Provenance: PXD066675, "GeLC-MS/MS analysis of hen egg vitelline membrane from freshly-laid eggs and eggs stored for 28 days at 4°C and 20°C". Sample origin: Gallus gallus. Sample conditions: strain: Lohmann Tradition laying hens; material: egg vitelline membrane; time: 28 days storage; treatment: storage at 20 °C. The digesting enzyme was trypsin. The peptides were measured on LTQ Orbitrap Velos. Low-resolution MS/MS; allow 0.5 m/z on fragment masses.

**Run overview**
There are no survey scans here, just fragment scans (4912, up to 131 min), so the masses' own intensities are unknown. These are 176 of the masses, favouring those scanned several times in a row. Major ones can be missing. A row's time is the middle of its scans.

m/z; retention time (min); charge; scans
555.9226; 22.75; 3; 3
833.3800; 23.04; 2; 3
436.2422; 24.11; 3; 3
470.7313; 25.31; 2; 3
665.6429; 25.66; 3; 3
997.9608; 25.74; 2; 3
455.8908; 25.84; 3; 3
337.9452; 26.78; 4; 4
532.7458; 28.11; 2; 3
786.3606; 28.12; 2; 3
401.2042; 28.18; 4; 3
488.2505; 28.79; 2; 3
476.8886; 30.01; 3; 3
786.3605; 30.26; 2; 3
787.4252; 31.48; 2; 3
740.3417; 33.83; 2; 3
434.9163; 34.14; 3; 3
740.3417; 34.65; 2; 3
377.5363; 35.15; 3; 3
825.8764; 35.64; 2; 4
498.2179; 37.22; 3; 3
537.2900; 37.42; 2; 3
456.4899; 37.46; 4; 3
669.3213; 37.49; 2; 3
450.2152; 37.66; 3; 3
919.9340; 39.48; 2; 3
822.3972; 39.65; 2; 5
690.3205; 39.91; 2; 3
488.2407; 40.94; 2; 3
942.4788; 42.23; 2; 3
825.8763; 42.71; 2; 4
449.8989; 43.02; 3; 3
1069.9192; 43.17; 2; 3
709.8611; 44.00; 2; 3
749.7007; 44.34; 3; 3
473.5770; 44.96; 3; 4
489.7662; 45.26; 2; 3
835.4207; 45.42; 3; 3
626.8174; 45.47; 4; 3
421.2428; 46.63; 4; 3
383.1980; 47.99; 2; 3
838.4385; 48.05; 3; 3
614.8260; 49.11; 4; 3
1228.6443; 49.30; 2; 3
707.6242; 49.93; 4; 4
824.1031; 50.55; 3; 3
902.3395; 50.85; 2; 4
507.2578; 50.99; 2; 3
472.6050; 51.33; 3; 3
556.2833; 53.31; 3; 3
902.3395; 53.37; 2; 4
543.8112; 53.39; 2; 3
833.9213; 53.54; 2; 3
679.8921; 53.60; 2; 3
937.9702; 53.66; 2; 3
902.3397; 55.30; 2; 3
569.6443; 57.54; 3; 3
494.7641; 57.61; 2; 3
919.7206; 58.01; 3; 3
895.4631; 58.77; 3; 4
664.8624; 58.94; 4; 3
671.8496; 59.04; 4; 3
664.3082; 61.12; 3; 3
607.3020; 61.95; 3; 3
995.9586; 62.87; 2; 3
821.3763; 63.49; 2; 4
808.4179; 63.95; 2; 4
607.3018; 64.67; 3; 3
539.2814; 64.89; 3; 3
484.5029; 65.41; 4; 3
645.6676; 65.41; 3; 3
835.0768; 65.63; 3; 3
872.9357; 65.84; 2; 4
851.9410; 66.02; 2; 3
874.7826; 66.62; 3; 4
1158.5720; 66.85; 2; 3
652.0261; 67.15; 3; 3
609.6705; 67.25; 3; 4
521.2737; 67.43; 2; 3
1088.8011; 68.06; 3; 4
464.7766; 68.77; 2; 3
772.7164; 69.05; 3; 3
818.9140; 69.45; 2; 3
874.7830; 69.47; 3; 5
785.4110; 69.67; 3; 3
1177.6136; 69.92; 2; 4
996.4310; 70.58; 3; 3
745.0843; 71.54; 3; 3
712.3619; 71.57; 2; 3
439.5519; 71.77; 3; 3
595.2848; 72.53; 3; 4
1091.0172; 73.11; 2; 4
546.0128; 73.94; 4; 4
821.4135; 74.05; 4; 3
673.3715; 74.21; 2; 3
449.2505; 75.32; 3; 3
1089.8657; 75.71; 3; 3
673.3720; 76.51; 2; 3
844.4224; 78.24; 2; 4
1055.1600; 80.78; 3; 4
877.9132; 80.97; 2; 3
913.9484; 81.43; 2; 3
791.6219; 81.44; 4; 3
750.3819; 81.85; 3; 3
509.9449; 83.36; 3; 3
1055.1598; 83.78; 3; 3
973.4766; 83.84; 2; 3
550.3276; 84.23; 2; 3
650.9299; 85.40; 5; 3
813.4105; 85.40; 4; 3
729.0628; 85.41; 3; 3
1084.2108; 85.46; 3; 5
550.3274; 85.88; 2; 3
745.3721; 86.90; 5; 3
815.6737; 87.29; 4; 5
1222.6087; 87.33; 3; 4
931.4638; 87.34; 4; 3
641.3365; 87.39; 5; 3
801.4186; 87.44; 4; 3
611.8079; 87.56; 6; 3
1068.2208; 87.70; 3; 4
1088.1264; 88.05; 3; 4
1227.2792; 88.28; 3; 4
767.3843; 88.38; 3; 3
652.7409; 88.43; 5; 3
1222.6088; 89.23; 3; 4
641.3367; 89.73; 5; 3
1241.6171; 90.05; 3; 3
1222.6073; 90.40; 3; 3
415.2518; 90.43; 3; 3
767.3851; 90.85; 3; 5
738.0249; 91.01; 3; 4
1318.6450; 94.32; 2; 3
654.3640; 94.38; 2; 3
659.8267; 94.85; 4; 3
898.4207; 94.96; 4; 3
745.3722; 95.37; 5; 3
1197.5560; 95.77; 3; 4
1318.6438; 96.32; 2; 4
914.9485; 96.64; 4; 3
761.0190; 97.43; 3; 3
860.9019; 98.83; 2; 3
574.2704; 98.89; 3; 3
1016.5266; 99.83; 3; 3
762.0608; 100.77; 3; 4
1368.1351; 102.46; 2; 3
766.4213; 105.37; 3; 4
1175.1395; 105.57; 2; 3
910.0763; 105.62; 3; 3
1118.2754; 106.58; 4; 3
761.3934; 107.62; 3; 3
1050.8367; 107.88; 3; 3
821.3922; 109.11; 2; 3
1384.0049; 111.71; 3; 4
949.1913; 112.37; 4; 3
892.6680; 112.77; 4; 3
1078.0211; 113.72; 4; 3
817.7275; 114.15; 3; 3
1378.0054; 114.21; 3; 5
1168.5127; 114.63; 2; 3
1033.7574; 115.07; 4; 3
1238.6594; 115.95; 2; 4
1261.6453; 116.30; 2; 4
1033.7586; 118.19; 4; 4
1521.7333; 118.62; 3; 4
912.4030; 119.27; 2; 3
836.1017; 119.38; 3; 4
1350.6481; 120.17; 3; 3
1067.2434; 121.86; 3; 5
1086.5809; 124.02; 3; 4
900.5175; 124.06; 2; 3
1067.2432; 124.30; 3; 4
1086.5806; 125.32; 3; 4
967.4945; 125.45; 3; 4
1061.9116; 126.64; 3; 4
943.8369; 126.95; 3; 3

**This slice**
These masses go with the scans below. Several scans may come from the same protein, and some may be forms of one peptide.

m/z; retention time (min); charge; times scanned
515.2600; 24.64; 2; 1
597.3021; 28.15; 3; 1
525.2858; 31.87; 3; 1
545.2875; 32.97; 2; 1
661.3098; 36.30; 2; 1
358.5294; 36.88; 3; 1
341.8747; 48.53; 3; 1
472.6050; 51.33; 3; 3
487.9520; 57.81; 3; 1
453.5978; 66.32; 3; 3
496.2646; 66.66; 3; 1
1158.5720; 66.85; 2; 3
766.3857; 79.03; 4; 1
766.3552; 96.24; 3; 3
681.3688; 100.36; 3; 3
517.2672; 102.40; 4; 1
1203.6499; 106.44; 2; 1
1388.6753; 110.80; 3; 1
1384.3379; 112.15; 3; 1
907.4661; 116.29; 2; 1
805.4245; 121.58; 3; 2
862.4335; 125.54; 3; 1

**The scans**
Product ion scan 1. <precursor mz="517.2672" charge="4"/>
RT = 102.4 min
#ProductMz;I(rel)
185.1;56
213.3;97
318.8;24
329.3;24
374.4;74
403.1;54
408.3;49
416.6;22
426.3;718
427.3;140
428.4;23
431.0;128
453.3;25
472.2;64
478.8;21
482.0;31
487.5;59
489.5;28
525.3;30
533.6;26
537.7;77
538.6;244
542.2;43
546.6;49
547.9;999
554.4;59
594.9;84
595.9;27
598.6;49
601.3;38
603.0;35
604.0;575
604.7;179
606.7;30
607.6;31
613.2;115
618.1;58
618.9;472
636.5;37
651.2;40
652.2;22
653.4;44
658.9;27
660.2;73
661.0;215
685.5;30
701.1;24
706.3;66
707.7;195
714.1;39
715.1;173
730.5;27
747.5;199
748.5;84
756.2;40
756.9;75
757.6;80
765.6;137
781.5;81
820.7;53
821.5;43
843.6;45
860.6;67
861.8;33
Fragment matches: 329.3 y3, 426.3 y4, 554.4 y5, 653.4 y6, 604.0 y11^2, 781.5 y14^2, 213.3 b2, 747.5 b6, 431.0 b7^2, 707.7 b12^2, 538.6 y10-H2O^2, 594.9 y11-H2O^2, 427.3 y4 M+1, 748.5 b6 M+1
Best candidate: LVYENQLISTIDVQPGPR with an aluminium ion in place of three protons (+23.958 Da) (unlocalised) - 90%
Protein: Zona pellucida glycoprotein 1 (ZP1, A0A8V0Z7G6)

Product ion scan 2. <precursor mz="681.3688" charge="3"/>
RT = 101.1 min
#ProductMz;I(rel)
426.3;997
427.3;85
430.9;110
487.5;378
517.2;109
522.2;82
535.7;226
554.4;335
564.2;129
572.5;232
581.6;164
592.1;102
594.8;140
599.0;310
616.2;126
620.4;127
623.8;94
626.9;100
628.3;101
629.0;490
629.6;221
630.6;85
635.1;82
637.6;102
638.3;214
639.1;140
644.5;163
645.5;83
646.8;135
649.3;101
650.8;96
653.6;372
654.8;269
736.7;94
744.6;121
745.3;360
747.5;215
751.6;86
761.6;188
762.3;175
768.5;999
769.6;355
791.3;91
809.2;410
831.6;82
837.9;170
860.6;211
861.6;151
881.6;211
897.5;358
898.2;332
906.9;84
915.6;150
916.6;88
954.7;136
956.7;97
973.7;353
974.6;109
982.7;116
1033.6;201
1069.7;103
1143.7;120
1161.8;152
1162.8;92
Compared with scan 1, the neutral mass is about 23.96 Da lighter. Shared peaks include scan 1's b6, y4, y5 and y6. Moved by the same mass, divided by the ion's charge: that scan's y11^2 to 592.1.
Fragment matches: 426.3 y4, 554.4 y5, 653.6 y6, 768.5 y7, 881.6 y8, 982.7 y9, 1069.7 y10, 592.1 y11^2, 915.6 y16^2, 747.5 b6, 860.6 b7, 973.7 b8, 1161.8 b10, 581.6 b10^2, 745.3 b13^2, 809.2 b14^2, 1143.7 b10-H2O, 629.0 b11-H2O^2, 427.3 y4 M+1, 974.6 b8 M+1, 1162.8 b10 M+1
Best candidate: LVYENQLISTIDVQPGPR - 99%
Protein: Zona pellucida glycoprotein 1 (ZP1, A0A8V0Z7G6)

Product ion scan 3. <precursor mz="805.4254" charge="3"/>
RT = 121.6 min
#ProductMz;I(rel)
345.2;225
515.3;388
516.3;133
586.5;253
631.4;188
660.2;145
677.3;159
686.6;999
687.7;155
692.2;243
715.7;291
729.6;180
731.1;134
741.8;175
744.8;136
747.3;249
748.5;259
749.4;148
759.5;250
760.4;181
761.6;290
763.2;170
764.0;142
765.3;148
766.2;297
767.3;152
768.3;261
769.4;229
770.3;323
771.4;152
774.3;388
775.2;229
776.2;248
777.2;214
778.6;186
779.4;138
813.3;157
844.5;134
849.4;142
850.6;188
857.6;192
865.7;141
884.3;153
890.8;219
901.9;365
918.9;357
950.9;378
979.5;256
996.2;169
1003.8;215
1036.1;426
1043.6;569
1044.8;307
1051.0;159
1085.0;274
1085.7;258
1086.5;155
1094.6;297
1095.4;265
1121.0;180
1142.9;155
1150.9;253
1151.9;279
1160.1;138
Fragment matches: 345.2 y3, 515.3 y5, 586.5 y6, 715.7 y7, 844.5 y8, 686.6 y13^2, 865.7 y16^2, 1094.6 y20^2, 857.6 b8, 1043.6 b9, 729.6 b13^2, 850.6 b15^2, 950.9 b17^2, 516.3 y5 M+1, 1044.8 b9 M+1
Best candidate: IIVVFLDGWPSDDLEEAGIVAR - 99%
Protein: Cochlin (COCH, O42163)

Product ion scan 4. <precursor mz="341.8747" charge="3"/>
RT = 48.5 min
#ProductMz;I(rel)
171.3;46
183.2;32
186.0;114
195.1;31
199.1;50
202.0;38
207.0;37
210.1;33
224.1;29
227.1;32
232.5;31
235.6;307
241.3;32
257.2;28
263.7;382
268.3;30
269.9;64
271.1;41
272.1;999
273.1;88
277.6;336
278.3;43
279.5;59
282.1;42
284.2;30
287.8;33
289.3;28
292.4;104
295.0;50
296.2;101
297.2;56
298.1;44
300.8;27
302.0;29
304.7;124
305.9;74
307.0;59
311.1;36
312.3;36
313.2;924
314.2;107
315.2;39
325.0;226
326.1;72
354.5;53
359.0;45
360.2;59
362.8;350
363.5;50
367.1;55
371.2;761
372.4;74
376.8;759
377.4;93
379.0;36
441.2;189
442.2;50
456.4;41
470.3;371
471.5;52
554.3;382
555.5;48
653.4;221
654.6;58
Fragment matches: 272.1 y2, 371.2 y3, 186.0 y3^2, 470.3 y4, 235.6 y4^2, 292.4 y5^2, 195.1 b2, 441.2 b4, 554.3 b5, 277.6 b5^2, 653.4 b6, 376.8 b7^2, 372.4 y3 M+1, 442.2 b4 M+1, 471.5 y4 M+1, 555.5 b5 M+1
Best candidate: GHFVLVVPR - 99%
Protein: Zona pellucida glycoprotein 1 (ZP1, A0A8V0Z7G6)

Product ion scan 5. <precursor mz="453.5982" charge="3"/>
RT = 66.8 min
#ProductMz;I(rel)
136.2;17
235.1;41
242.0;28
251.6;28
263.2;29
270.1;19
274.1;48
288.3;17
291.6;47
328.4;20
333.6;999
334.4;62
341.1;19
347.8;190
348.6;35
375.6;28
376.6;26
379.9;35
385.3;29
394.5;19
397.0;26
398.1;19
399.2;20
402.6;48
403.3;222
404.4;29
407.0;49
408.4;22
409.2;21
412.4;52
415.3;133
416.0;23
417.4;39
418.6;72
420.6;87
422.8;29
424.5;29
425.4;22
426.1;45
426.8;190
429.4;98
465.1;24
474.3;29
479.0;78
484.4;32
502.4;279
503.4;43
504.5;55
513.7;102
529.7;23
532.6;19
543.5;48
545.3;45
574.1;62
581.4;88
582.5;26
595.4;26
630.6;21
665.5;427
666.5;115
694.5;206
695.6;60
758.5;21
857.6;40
Fragment matches: 403.3 y3, 502.4 y4, 665.5 y5, 333.6 y5^2, 581.4 b5, 694.5 b6, 347.8 b6^2, 479.0 b8^2, 543.5 b9^2, 385.3 y3-H2O, 420.6 y10^3 or b7-H2O^2, 429.4 b7^2 or y7-H2O^2, 136.2 imm Y, 404.4 y3 M+1, 503.4 y4 M+1, 582.5 b5 M+1, 666.5 y5 M+1, 695.6 b6 M+1
Best candidate: VLRDPIYVEVR - 99%
Protein: Zona pellucida glycoprotein 1 (ZP1, A0A8V0Z7G6)

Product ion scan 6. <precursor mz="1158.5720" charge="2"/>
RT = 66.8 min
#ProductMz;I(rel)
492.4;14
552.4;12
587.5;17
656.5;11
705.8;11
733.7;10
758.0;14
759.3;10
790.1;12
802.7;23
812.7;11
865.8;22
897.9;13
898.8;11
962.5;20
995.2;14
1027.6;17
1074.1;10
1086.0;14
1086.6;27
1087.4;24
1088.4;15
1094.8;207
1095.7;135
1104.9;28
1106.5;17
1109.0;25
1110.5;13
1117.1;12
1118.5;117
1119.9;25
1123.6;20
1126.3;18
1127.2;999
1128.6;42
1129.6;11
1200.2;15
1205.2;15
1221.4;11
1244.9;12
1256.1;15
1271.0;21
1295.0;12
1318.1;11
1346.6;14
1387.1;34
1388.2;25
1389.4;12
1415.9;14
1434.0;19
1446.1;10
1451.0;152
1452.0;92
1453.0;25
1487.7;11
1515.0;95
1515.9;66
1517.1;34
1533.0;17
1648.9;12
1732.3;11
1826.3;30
Fragment matches: 1515.0 y12, 865.8 y14^2, 1109.0 y18^2, 1515.9 y12 M+1
Best candidate: VTEQESKPVQM[Oxidation]M[Oxidation]YQIGLFR - 20%; or VTEQESKP[Oxidation]VQM[Oxidation]MYQIGLFR - 15%
Same sequence; the site is what is uncertain.
Protein: Ovalbumin (SERPINB14, P01012), if the peptide is right

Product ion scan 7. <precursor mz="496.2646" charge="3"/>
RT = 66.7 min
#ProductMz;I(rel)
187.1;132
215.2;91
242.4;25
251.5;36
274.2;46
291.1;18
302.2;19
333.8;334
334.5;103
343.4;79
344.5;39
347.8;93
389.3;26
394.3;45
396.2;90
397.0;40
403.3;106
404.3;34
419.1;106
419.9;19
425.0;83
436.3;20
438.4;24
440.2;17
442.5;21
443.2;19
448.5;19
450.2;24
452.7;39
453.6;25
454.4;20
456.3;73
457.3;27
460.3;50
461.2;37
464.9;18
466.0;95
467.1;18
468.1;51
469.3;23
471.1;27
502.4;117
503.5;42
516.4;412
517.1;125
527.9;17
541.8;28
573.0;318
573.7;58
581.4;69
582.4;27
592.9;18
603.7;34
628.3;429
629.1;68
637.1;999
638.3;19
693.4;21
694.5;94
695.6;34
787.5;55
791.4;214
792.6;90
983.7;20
Fragment matches: 787.5 y6, 394.3 y6^2, 516.4 y8^2, 573.0 y9^2, 637.1 y10^2, 425.0 y10^3, 693.4 y11^2, 215.2 b2, 343.4 b3, 456.3 b4, 438.4 b4-H2O, 502.4 b9-H2O^2, 457.3 b4 M+1
Best candidate: TLQLPFPSHYQR - 99%
Protein: Zona pellucida glycoprotein 1 (ZP1, A0A8V0Z7G6)

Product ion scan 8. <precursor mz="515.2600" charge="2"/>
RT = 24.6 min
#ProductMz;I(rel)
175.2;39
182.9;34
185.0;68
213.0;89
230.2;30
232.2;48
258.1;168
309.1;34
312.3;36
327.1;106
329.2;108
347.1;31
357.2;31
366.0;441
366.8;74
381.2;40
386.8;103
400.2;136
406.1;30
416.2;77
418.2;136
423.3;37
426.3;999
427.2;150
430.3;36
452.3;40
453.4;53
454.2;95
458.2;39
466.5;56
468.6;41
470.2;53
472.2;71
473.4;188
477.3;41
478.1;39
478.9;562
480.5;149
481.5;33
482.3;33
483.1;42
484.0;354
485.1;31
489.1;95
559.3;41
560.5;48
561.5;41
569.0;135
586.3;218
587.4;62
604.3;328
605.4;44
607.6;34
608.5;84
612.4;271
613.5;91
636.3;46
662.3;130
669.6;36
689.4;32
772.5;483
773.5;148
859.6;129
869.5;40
Fragment matches: 175.2 y1, 232.2 y2, 329.2 y3, 426.3 y4, 612.4 y6, 772.5 y7, 386.8 y7^2, 859.6 y8, 430.3 y8^2, 258.1 b2, 418.2 b3, 604.3 b5, 400.2 b3-H2O, 586.3 b5-H2O, 230.2 a2, 427.2 y4 M+1, 587.4 b5-H2O M+1, 605.4 b5 M+1, 613.5 y6 M+1, 773.5 y7 M+1
Best candidate: [Carbamidomethyl]-LSC[Carbamidomethyl]VSPPGR - 85%
Protein: Zona pellucida glycoprotein 1 (ZP1, A0A8V0Z7G6)

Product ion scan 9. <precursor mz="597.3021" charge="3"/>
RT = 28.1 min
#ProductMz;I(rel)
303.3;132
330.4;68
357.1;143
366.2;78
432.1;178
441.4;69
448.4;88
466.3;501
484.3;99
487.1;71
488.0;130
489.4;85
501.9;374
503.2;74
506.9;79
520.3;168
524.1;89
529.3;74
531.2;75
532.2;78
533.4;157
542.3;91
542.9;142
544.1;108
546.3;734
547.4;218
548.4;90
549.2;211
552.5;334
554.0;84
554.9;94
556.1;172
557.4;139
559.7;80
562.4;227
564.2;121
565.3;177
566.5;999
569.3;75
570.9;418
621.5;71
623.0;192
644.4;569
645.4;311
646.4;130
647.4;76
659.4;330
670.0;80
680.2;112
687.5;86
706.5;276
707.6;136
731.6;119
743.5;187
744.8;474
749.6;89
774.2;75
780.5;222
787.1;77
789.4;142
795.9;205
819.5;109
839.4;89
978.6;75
Fragment matches: 303.3 y3, 432.1 y4, 546.3 y5, 659.4 y6, 330.4 y6^2, 506.9 y9^2, 542.3 y10^2, 731.6 y14^2, 795.9 y15^2, 839.4 y16^2, 559.7 y16^3, 466.3 b9^2, 501.9 b10^2, 566.5 b11^2, 623.0 b12^2, 680.2 b13^2, 744.8 b14^2, 529.3 y5-NH3, 547.4 y5 M+1
Best candidate: ISQAVHAAH[Oxidation]AEINEAGR - 85%; or ISQAVH[Oxidation]AAHAEINEAGR - 5%
Same sequence; the site is what is uncertain.
Protein: Ovalbumin (SERPINB14, P01012)

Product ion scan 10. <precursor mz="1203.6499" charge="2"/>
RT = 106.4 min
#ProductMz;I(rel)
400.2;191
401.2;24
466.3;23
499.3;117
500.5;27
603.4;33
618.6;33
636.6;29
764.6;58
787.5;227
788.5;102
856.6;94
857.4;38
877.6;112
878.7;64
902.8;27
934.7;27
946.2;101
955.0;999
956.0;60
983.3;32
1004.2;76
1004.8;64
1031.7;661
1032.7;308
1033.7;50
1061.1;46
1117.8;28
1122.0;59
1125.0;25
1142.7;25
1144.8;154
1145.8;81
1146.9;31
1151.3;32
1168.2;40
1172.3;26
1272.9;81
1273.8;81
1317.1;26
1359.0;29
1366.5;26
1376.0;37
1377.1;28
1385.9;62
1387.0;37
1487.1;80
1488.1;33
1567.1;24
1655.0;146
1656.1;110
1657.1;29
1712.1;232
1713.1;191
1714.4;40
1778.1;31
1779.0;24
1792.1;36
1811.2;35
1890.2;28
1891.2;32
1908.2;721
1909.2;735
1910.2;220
Fragment matches: 466.3 y3, 603.4 y4, 787.5 y6, 934.7 y7, 1031.7 y8, 1144.8 y9, 1272.9 y10, 1385.9 y11, 1487.1 y12, 1655.0 y14, 1712.1 y15, 856.6 y15^2, 1811.2 y16, 1908.2 y17, 955.0 y17^2, 1004.2 y18^2, 1125.0 y20^2, 400.2 b3, 499.3 b4, 1376.0 b13, 1890.2 y17-H2O, 902.8 b9-H2O, 1117.8 b11-NH3, 1359.0 b13-NH3, 401.2 b3 M+1, 788.5 y6 M+1, 1032.7 y8 M+1, 1145.8 y9 M+1, 1273.8 y10 M+1, 1377.1 b13 M+1, 1387.0 y11 M+1, 1488.1 y12 M+1, 1656.1 y14 M+1, 1713.1 y15 M+1, 1909.2 y17 M+1
Best candidate: [Carbamidomethyl]-TQLVPVGPATLQLPFPSHYQR - 85%
Protein: Zona pellucida glycoprotein 1 (ZP1, A0A8V0Z7G6)

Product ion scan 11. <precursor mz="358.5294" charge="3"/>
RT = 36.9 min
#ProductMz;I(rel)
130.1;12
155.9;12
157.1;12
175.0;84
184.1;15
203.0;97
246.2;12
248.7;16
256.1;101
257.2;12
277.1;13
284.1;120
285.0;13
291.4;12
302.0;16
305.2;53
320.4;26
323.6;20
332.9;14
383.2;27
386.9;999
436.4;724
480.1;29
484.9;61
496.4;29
Fragment matches: 383.2 y3, 496.4 y4, 305.2 y5^2, 386.9 y6^2, 436.4 y7^2, 480.1 y8^2, 320.4 y8^3, 203.0 b2, 284.1 b3-H2O, 175.0 y1 or a2
Best candidate: DSVYILHAR - 99%
Protein: Zona pellucida glycoprotein 1 (ZP1, A0A8V0Z7G6)

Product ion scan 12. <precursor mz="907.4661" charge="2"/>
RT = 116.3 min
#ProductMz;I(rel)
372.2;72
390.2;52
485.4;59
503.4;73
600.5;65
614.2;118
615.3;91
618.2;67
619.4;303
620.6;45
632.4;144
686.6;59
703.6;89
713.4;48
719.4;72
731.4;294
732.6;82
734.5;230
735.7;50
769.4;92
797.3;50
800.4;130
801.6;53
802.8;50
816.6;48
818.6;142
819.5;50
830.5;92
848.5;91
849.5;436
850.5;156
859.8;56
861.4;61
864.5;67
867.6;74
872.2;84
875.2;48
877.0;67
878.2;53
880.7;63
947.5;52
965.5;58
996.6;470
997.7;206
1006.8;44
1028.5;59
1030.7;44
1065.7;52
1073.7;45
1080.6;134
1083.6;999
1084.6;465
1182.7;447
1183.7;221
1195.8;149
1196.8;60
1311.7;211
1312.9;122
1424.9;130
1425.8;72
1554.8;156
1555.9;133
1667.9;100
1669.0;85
Fragment matches: 619.4 y5, 734.5 y6, 849.5 y7, 996.6 y8, 1083.6 y9, 1182.7 y10, 1311.7 y11, 1424.9 y12, 769.4 y13^2, 390.2 b3, 503.4 b4, 632.4 b5, 731.4 b6, 818.6 b7, 965.5 b8, 1080.6 b9, 1195.8 b10, 1554.8 b13, 1667.9 b14, 1065.7 y9-H2O, 372.2 b3-H2O, 485.4 b4-H2O, 713.4 b6-H2O, 800.4 b7-H2O, 947.5 b8-H2O, 620.6 y5 M+1, 732.6 b6 M+1, 735.7 y6 M+1, 801.6 b7-H2O M+1, 819.5 b7 M+1, 850.5 y7 M+1, 997.7 y8 M+1, 1084.6 y9 M+1, 1183.7 y10 M+1, 1196.8 b10 M+1, 1312.9 y11 M+1, 1425.8 y12 M+1, 1555.9 b13 M+1, 1669.0 b14 M+1
Best candidate: EFILEVSFDDPYVLK - 99%
Protein: Long intergenic non-protein coding RNA 954 (LINC00954, A0A8V0XAA5)

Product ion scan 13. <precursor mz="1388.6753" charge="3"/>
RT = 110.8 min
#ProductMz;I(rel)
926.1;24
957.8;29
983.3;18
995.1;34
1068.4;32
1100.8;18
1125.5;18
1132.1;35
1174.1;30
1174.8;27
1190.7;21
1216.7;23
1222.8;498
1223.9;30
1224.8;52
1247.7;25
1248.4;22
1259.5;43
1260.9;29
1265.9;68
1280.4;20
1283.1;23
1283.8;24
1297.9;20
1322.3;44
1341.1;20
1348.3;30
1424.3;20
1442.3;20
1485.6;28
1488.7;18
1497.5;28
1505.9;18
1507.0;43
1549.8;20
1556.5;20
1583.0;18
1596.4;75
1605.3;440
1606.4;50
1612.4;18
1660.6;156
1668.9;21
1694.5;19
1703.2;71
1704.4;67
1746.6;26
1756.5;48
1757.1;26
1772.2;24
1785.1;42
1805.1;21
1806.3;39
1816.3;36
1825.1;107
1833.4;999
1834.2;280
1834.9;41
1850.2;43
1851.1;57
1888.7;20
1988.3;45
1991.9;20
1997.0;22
Fragment matches: 1507.0 y13, 1850.2 y16, 1174.1 y20^2, 1283.1 y22^2, 957.8 b9, 1283.8 b12, 1280.4 b23^2, 1260.9 y11-NH3, 1265.9 b12-H2O, 1851.1 y16 M+1
Best candidate: LASTQPGC[Propionamide]QPTQTTDAFVLFHFPVTQC[Carbamidomethyl]GTTVQVIEDR - 25%
Protein: Zona pellucida glycoprotein 1 (ZP1, A0A8V0Z7G6), if the peptide is right

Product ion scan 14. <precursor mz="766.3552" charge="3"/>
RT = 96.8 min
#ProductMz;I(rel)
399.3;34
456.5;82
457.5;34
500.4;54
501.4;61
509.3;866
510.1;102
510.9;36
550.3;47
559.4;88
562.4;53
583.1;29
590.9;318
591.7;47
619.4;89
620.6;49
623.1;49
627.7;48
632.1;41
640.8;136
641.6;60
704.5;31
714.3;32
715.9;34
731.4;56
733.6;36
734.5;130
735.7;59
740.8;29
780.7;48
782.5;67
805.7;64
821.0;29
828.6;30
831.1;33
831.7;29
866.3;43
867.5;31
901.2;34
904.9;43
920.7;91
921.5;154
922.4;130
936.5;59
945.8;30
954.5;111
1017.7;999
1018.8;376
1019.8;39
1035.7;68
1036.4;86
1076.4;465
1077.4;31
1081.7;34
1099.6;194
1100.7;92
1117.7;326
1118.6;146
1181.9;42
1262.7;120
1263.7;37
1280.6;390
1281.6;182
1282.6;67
Fragment matches: 456.5 y4, 619.4 y5, 734.5 y6, 805.7 y7, 920.7 y8, 1017.7 y9, 509.3 y9^2, 590.9 y10^2, 715.9 y12^2, 867.5 b8, 954.5 b9, 1117.7 b10, 559.4 b10^2, 1280.6 b11, 640.8 b11^2, 782.5 b14^2, 921.5 b16^2, 1076.4 b19^2, 936.5 b9-H2O, 1099.6 b10-H2O, 550.3 b10-H2O^2, 1262.7 b11-H2O, 457.5 y4 M+1, 735.7 y6 M+1, 1018.8 y9 M+1, 1100.7 b10-H2O M+1, 1118.6 b10 M+1, 1263.7 b11-H2O M+1, 1281.6 b11 M+1
Best candidate: IATDESYSSYYPDADYPLVK - 99%
Protein: Zona pellucida glycoprotein 1 (ZP1, A0A8V0Z7G6)

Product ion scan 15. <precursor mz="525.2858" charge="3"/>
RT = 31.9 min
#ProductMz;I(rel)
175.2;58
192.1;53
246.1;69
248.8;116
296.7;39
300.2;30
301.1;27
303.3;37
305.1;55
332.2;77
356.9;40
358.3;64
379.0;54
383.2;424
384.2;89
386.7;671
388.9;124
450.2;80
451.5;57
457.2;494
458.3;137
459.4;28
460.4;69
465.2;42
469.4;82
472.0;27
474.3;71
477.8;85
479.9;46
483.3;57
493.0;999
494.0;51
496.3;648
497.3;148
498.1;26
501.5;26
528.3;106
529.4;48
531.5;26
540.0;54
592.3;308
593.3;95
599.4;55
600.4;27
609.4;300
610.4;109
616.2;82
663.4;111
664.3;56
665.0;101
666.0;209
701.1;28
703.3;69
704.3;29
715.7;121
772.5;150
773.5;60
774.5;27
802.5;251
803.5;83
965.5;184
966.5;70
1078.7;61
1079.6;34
Relative to scan 11, the neutral mass is about 500.27 Da heavier. Recurring here: that scan's y3, y4, y6^2 and y8^2. Shifted by that mass: scan 11's b2 to 703.3 (b7 here).
Fragment matches: 175.2 y1, 246.1 y2, 383.2 y3, 496.3 y4, 248.8 y4^2, 609.4 y5, 772.5 y6, 386.7 y6^2, 479.9 y8^2, 666.0 y11^2, 715.7 y12^2, 703.3 b7, 802.5 b8, 965.5 b9, 1078.7 b10, 540.0 b10^2, 665.0 b12^2, 528.3 y9-H2O^2, 599.4 b6-NH3, 384.2 y3 M+1, 497.3 y4 M+1, 600.4 b6-NH3 M+1, 610.4 y5 M+1, 704.3 b7 M+1, 773.5 y6 M+1, 803.5 b8 M+1, 966.5 b9 M+1, 1079.6 b10 M+1
Best candidate: GSVTRDSVYILHAR - 99%
Protein: Zona pellucida glycoprotein 1 (ZP1, A0A8V0Z7G6)

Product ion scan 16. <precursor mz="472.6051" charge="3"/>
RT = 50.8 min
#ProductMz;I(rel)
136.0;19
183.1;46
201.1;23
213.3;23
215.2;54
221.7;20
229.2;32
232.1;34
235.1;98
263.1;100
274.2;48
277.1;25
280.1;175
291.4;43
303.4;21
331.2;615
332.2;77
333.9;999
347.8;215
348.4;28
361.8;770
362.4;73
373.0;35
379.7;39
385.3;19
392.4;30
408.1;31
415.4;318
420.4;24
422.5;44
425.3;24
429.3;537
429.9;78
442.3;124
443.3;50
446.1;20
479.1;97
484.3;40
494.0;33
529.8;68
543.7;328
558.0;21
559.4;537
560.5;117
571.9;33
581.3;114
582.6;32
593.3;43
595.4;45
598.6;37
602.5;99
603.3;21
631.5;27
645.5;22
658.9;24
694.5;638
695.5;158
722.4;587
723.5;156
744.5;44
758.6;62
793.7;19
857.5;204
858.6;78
Compared with scan 5, the neutral mass is about 57.02 Da heavier. Recurring here: that scan's b5, b6, b6^2 and b8^2. Shifted by that mass, divided by the ion's charge: that scan's b9^2 to 571.9, y4 to 559.4, y5 to 722.4, y5^2 to 361.8.
Fragment matches: 274.2 y2, 559.4 y4, 280.1 y4^2, 722.4 y5, 361.8 y5^2, 602.5 y9^2, 658.9 y10^2, 213.3 b2, 484.3 b4, 581.3 b5, 291.4 b5^2, 694.5 b6, 347.8 b6^2, 857.5 b7, 429.3 b7^2, 479.1 b8^2, 571.9 b9^2, 442.3 y3-H2O, 560.5 y4 M+1, 695.5 b6 M+1, 723.5 y5 M+1, 858.6 b7 M+1
Best candidate: VLRDPIYVE[Carbamidomethyl]VR - 55%
Protein: Zona pellucida glycoprotein 1 (ZP1, A0A8V0Z7G6), if the peptide is right

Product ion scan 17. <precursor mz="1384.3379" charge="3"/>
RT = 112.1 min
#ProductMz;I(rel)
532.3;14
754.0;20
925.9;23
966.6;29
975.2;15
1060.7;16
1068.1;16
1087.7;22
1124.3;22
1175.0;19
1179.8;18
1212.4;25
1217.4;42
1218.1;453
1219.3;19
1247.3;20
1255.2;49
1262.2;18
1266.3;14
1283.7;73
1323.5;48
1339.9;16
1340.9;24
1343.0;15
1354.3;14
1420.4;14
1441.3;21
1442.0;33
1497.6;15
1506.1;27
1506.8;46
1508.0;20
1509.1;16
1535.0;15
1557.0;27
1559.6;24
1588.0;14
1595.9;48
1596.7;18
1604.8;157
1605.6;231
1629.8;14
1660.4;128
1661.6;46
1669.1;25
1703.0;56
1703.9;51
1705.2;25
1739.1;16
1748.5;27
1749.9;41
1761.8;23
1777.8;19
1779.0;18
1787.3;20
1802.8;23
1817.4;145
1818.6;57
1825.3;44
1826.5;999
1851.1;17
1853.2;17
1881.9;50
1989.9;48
Fragment matches: 1506.8 y13, 1605.6 y14, 1703.0 y15, 1124.3 y19^2, 1247.3 y21^2, 1441.3 y25^2, 1748.5 y30^2, 1825.3 y32^2, 1217.4 y32^3, 1508.0 y13 M+1, 1703.9 y15 M+1
Best candidate: LASTQPGC[Carbamidomethyl]QPTQTTDAFVLFHFPVTQC[Carbamidomethyl]GTTVQVIEDR isolated at M+1 - 75%
Protein: Zona pellucida glycoprotein 1 (ZP1, A0A8V0Z7G6), if the peptide is right

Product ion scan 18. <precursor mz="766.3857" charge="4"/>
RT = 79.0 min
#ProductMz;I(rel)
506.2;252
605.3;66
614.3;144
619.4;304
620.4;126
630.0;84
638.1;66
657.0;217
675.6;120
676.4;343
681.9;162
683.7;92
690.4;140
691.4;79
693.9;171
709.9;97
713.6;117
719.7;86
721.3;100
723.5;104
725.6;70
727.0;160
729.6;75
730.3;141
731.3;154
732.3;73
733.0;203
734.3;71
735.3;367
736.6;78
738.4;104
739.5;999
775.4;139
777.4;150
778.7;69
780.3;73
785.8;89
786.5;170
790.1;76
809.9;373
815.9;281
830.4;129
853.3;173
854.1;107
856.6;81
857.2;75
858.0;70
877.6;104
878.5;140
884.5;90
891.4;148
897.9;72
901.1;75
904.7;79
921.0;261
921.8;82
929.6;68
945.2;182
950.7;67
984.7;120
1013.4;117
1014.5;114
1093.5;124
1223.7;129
Fragment matches: 506.2 y4, 619.4 y5, 690.4 y6, 777.4 y7, 878.5 y8, 1223.7 y11, 856.6 b15^2, 984.7 b17^2, 1013.4 b18^2, 620.4 y5 M+1, 691.4 y6 M+1
Best candidate: C[Carbamidomethyl]AIIKTSLGKVTLYYQQGC[Carbamidomethyl]TSALNC[Carbamidomethyl]GR - 99%
Protein: HEP21 secreted LY6/PLAUR domain containing, MHCB region (HEP21, E6N1V2)

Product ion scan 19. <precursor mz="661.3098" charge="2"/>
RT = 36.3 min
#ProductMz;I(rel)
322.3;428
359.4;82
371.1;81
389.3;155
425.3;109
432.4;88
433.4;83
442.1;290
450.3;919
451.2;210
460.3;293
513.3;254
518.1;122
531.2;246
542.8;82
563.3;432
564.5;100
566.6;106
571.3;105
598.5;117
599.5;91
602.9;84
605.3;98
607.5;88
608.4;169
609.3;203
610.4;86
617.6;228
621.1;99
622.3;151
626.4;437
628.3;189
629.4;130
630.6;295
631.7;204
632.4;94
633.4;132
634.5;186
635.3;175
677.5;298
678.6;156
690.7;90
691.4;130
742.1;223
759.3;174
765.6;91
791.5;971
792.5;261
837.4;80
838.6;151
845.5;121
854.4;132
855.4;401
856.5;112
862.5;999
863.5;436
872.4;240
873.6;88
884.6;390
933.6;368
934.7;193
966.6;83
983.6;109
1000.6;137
Fragment matches: 322.3 y2, 450.3 y3, 563.3 y4, 677.5 y5, 791.5 y6, 862.5 y7, 933.6 y8, 389.3 b4, 460.3 b5, 531.2 b6, 872.4 b9, 845.5 y7-NH3, 628.3 b7-NH3, 854.4 b9-H2O, 855.4 b9-NH3, 451.2 y3 M+1, 564.5 y4 M+1, 678.6 y5 M+1, 792.5 y6 M+1, 856.5 b9-NH3 M+1, 863.5 y7 M+1, 873.6 b9 M+1, 934.7 y8 M+1
Best candidate: GDDTAANNIQFR - 99%
Protein: Vitelline membrane outer layer protein 1 (VMO1, P41366)

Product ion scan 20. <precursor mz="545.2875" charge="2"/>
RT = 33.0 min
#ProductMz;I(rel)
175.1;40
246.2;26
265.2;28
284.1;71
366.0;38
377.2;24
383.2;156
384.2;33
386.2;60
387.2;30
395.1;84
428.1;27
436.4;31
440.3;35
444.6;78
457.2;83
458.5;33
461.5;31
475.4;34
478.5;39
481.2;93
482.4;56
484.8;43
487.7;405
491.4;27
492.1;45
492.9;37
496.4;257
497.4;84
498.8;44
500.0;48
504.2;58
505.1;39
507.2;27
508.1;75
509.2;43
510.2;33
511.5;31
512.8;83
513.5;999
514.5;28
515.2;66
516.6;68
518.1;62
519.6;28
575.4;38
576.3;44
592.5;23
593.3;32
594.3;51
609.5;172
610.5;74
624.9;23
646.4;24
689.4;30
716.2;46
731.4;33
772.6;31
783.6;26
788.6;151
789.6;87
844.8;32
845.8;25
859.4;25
Fragment matches: no ion series assigned
Best candidate: unidentified

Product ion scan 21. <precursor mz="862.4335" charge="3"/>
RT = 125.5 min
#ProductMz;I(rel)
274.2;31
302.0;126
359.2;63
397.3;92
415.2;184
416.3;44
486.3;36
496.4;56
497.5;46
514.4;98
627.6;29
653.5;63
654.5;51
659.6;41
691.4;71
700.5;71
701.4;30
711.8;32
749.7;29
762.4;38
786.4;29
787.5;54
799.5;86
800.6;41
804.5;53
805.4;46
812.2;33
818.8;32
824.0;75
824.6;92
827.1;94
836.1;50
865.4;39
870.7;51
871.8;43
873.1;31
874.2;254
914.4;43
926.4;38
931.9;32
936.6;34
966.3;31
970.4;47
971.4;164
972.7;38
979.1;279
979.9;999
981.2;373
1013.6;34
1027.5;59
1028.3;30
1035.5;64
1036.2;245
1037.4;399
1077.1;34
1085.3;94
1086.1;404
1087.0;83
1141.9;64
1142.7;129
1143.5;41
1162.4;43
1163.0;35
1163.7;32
Fragment matches: 359.2 y3, 700.5 y6, 799.5 y7, 870.7 y8, 979.9 y18^2, 1086.1 y20^2, 1142.7 y21^2, 824.6 y22^3, 302.0 b2, 415.2 b3, 514.4 b4, 397.3 b3-H2O, 971.4 y18-H2O^2 or y18-NH3^2, 416.3 b3 M+1, 701.4 y6 M+1, 800.6 y7 M+1
Best candidate: DWLVIPDAAAAYIYEAVNKVSPR with an aluminium ion in place of three protons (+23.958 Da) (unlocalised) - 40%
Protein: Apovitellenin-1 (P02659), if the peptide is right

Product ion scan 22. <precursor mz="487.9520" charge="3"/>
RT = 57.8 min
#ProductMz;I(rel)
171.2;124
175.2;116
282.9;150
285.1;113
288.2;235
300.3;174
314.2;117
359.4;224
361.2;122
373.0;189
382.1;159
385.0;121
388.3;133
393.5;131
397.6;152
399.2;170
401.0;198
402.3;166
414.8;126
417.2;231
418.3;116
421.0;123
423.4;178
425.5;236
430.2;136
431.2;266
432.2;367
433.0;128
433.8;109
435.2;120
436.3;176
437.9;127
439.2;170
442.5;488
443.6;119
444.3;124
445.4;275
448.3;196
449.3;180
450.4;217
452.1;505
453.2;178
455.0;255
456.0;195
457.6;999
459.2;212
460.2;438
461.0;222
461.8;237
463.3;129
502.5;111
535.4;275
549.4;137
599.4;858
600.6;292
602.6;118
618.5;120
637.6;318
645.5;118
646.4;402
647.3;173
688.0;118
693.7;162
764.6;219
Fragment matches: 502.5 y4, 599.4 y5, 549.4 y10^2, 646.4 y12^2, 171.2 b2, 535.4 b6, 764.6 b8, 432.2 b9^2, 637.6 y12-H2O^2
Best candidate: VAPPGLTQVPQVQK - 90%
Protein: ATPase Na+/K+ transporting subunit beta 1 (ATP1B1, A0A8V0XKS4)

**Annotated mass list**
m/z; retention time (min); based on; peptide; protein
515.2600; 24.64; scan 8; [Carbamidomethyl]-LSC[Carbamidomethyl]VSPPGR; ZP1
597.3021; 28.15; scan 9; ISQAVHAAH[Oxidation]AEINEAGR (site uncertain); SERPINB14
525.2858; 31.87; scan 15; GSVTRDSVYILHAR; ZP1
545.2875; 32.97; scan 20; no label; -
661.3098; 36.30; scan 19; GDDTAANNIQFR; VMO1
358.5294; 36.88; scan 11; DSVYILHAR; ZP1
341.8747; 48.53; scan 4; GHFVLVVPR; ZP1
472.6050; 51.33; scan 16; VLRDPIYVE[Carbamidomethyl]VR (uncertain); ZP1, if the peptide is right
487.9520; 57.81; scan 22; VAPPGLTQVPQVQK; ATP1B1
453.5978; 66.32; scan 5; VLRDPIYVEVR; ZP1
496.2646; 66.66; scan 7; TLQLPFPSHYQR; ZP1
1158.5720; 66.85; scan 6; VTEQESKPVQM[Oxidation]M[Oxidation]YQIGLFR (only a guess); SERPINB14, if the peptide is right
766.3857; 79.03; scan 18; C[Carbamidomethyl]AIIKTSLGKVTLYYQQGC[Carbamidomethyl]TSALNC[Carbamidomethyl]GR; HEP21
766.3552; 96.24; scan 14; IATDESYSSYYPDADYPLVK; ZP1
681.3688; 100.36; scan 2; LVYENQLISTIDVQPGPR; ZP1
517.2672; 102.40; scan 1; LVYENQLISTIDVQPGPR with an aluminium ion in place of three protons (+23.958 Da); the site is not settled; ZP1
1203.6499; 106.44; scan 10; [Carbamidomethyl]-TQLVPVGPATLQLPFPSHYQR; ZP1
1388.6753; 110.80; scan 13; LASTQPGC[Propionamide]QPTQTTDAFVLFHFPVTQC[Carbamidomethyl]GTTVQVIEDR (only a guess); ZP1, if the peptide is right
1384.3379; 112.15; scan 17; LASTQPGC[Carbamidomethyl]QPTQTTDAFVLFHFPVTQC[Carbamidomethyl]GTTVQVIEDR isolated at M+1 (uncertain); ZP1, if the peptide is right
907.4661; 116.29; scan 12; EFILEVSFDDPYVLK; Long intergenic non-protein coding RNA 954 (A0A8V0XAA5)
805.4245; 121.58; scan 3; IIVVFLDGWPSDDLEEAGIVAR; COCH
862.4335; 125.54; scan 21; DWLVIPDAAAAYIYEAVNKVSPR with an aluminium ion in place of three protons (+23.958 Da) (unlocalised) (only a guess); Apovitellenin-1 (P02659), if the peptide is right

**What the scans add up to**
- Scans 1, 2, 4, 5, 7, 8, 10, 11, 14 and 15: 9 peptides of Zona pellucida glycoprotein 1 (ZP1, A0A8V0Z7G6). These scans cover residues 655-663, 696-704, 755-786, 822-852 and 898-918 of its 1100 residues. Scans 13, 16 and 17 may belong here too.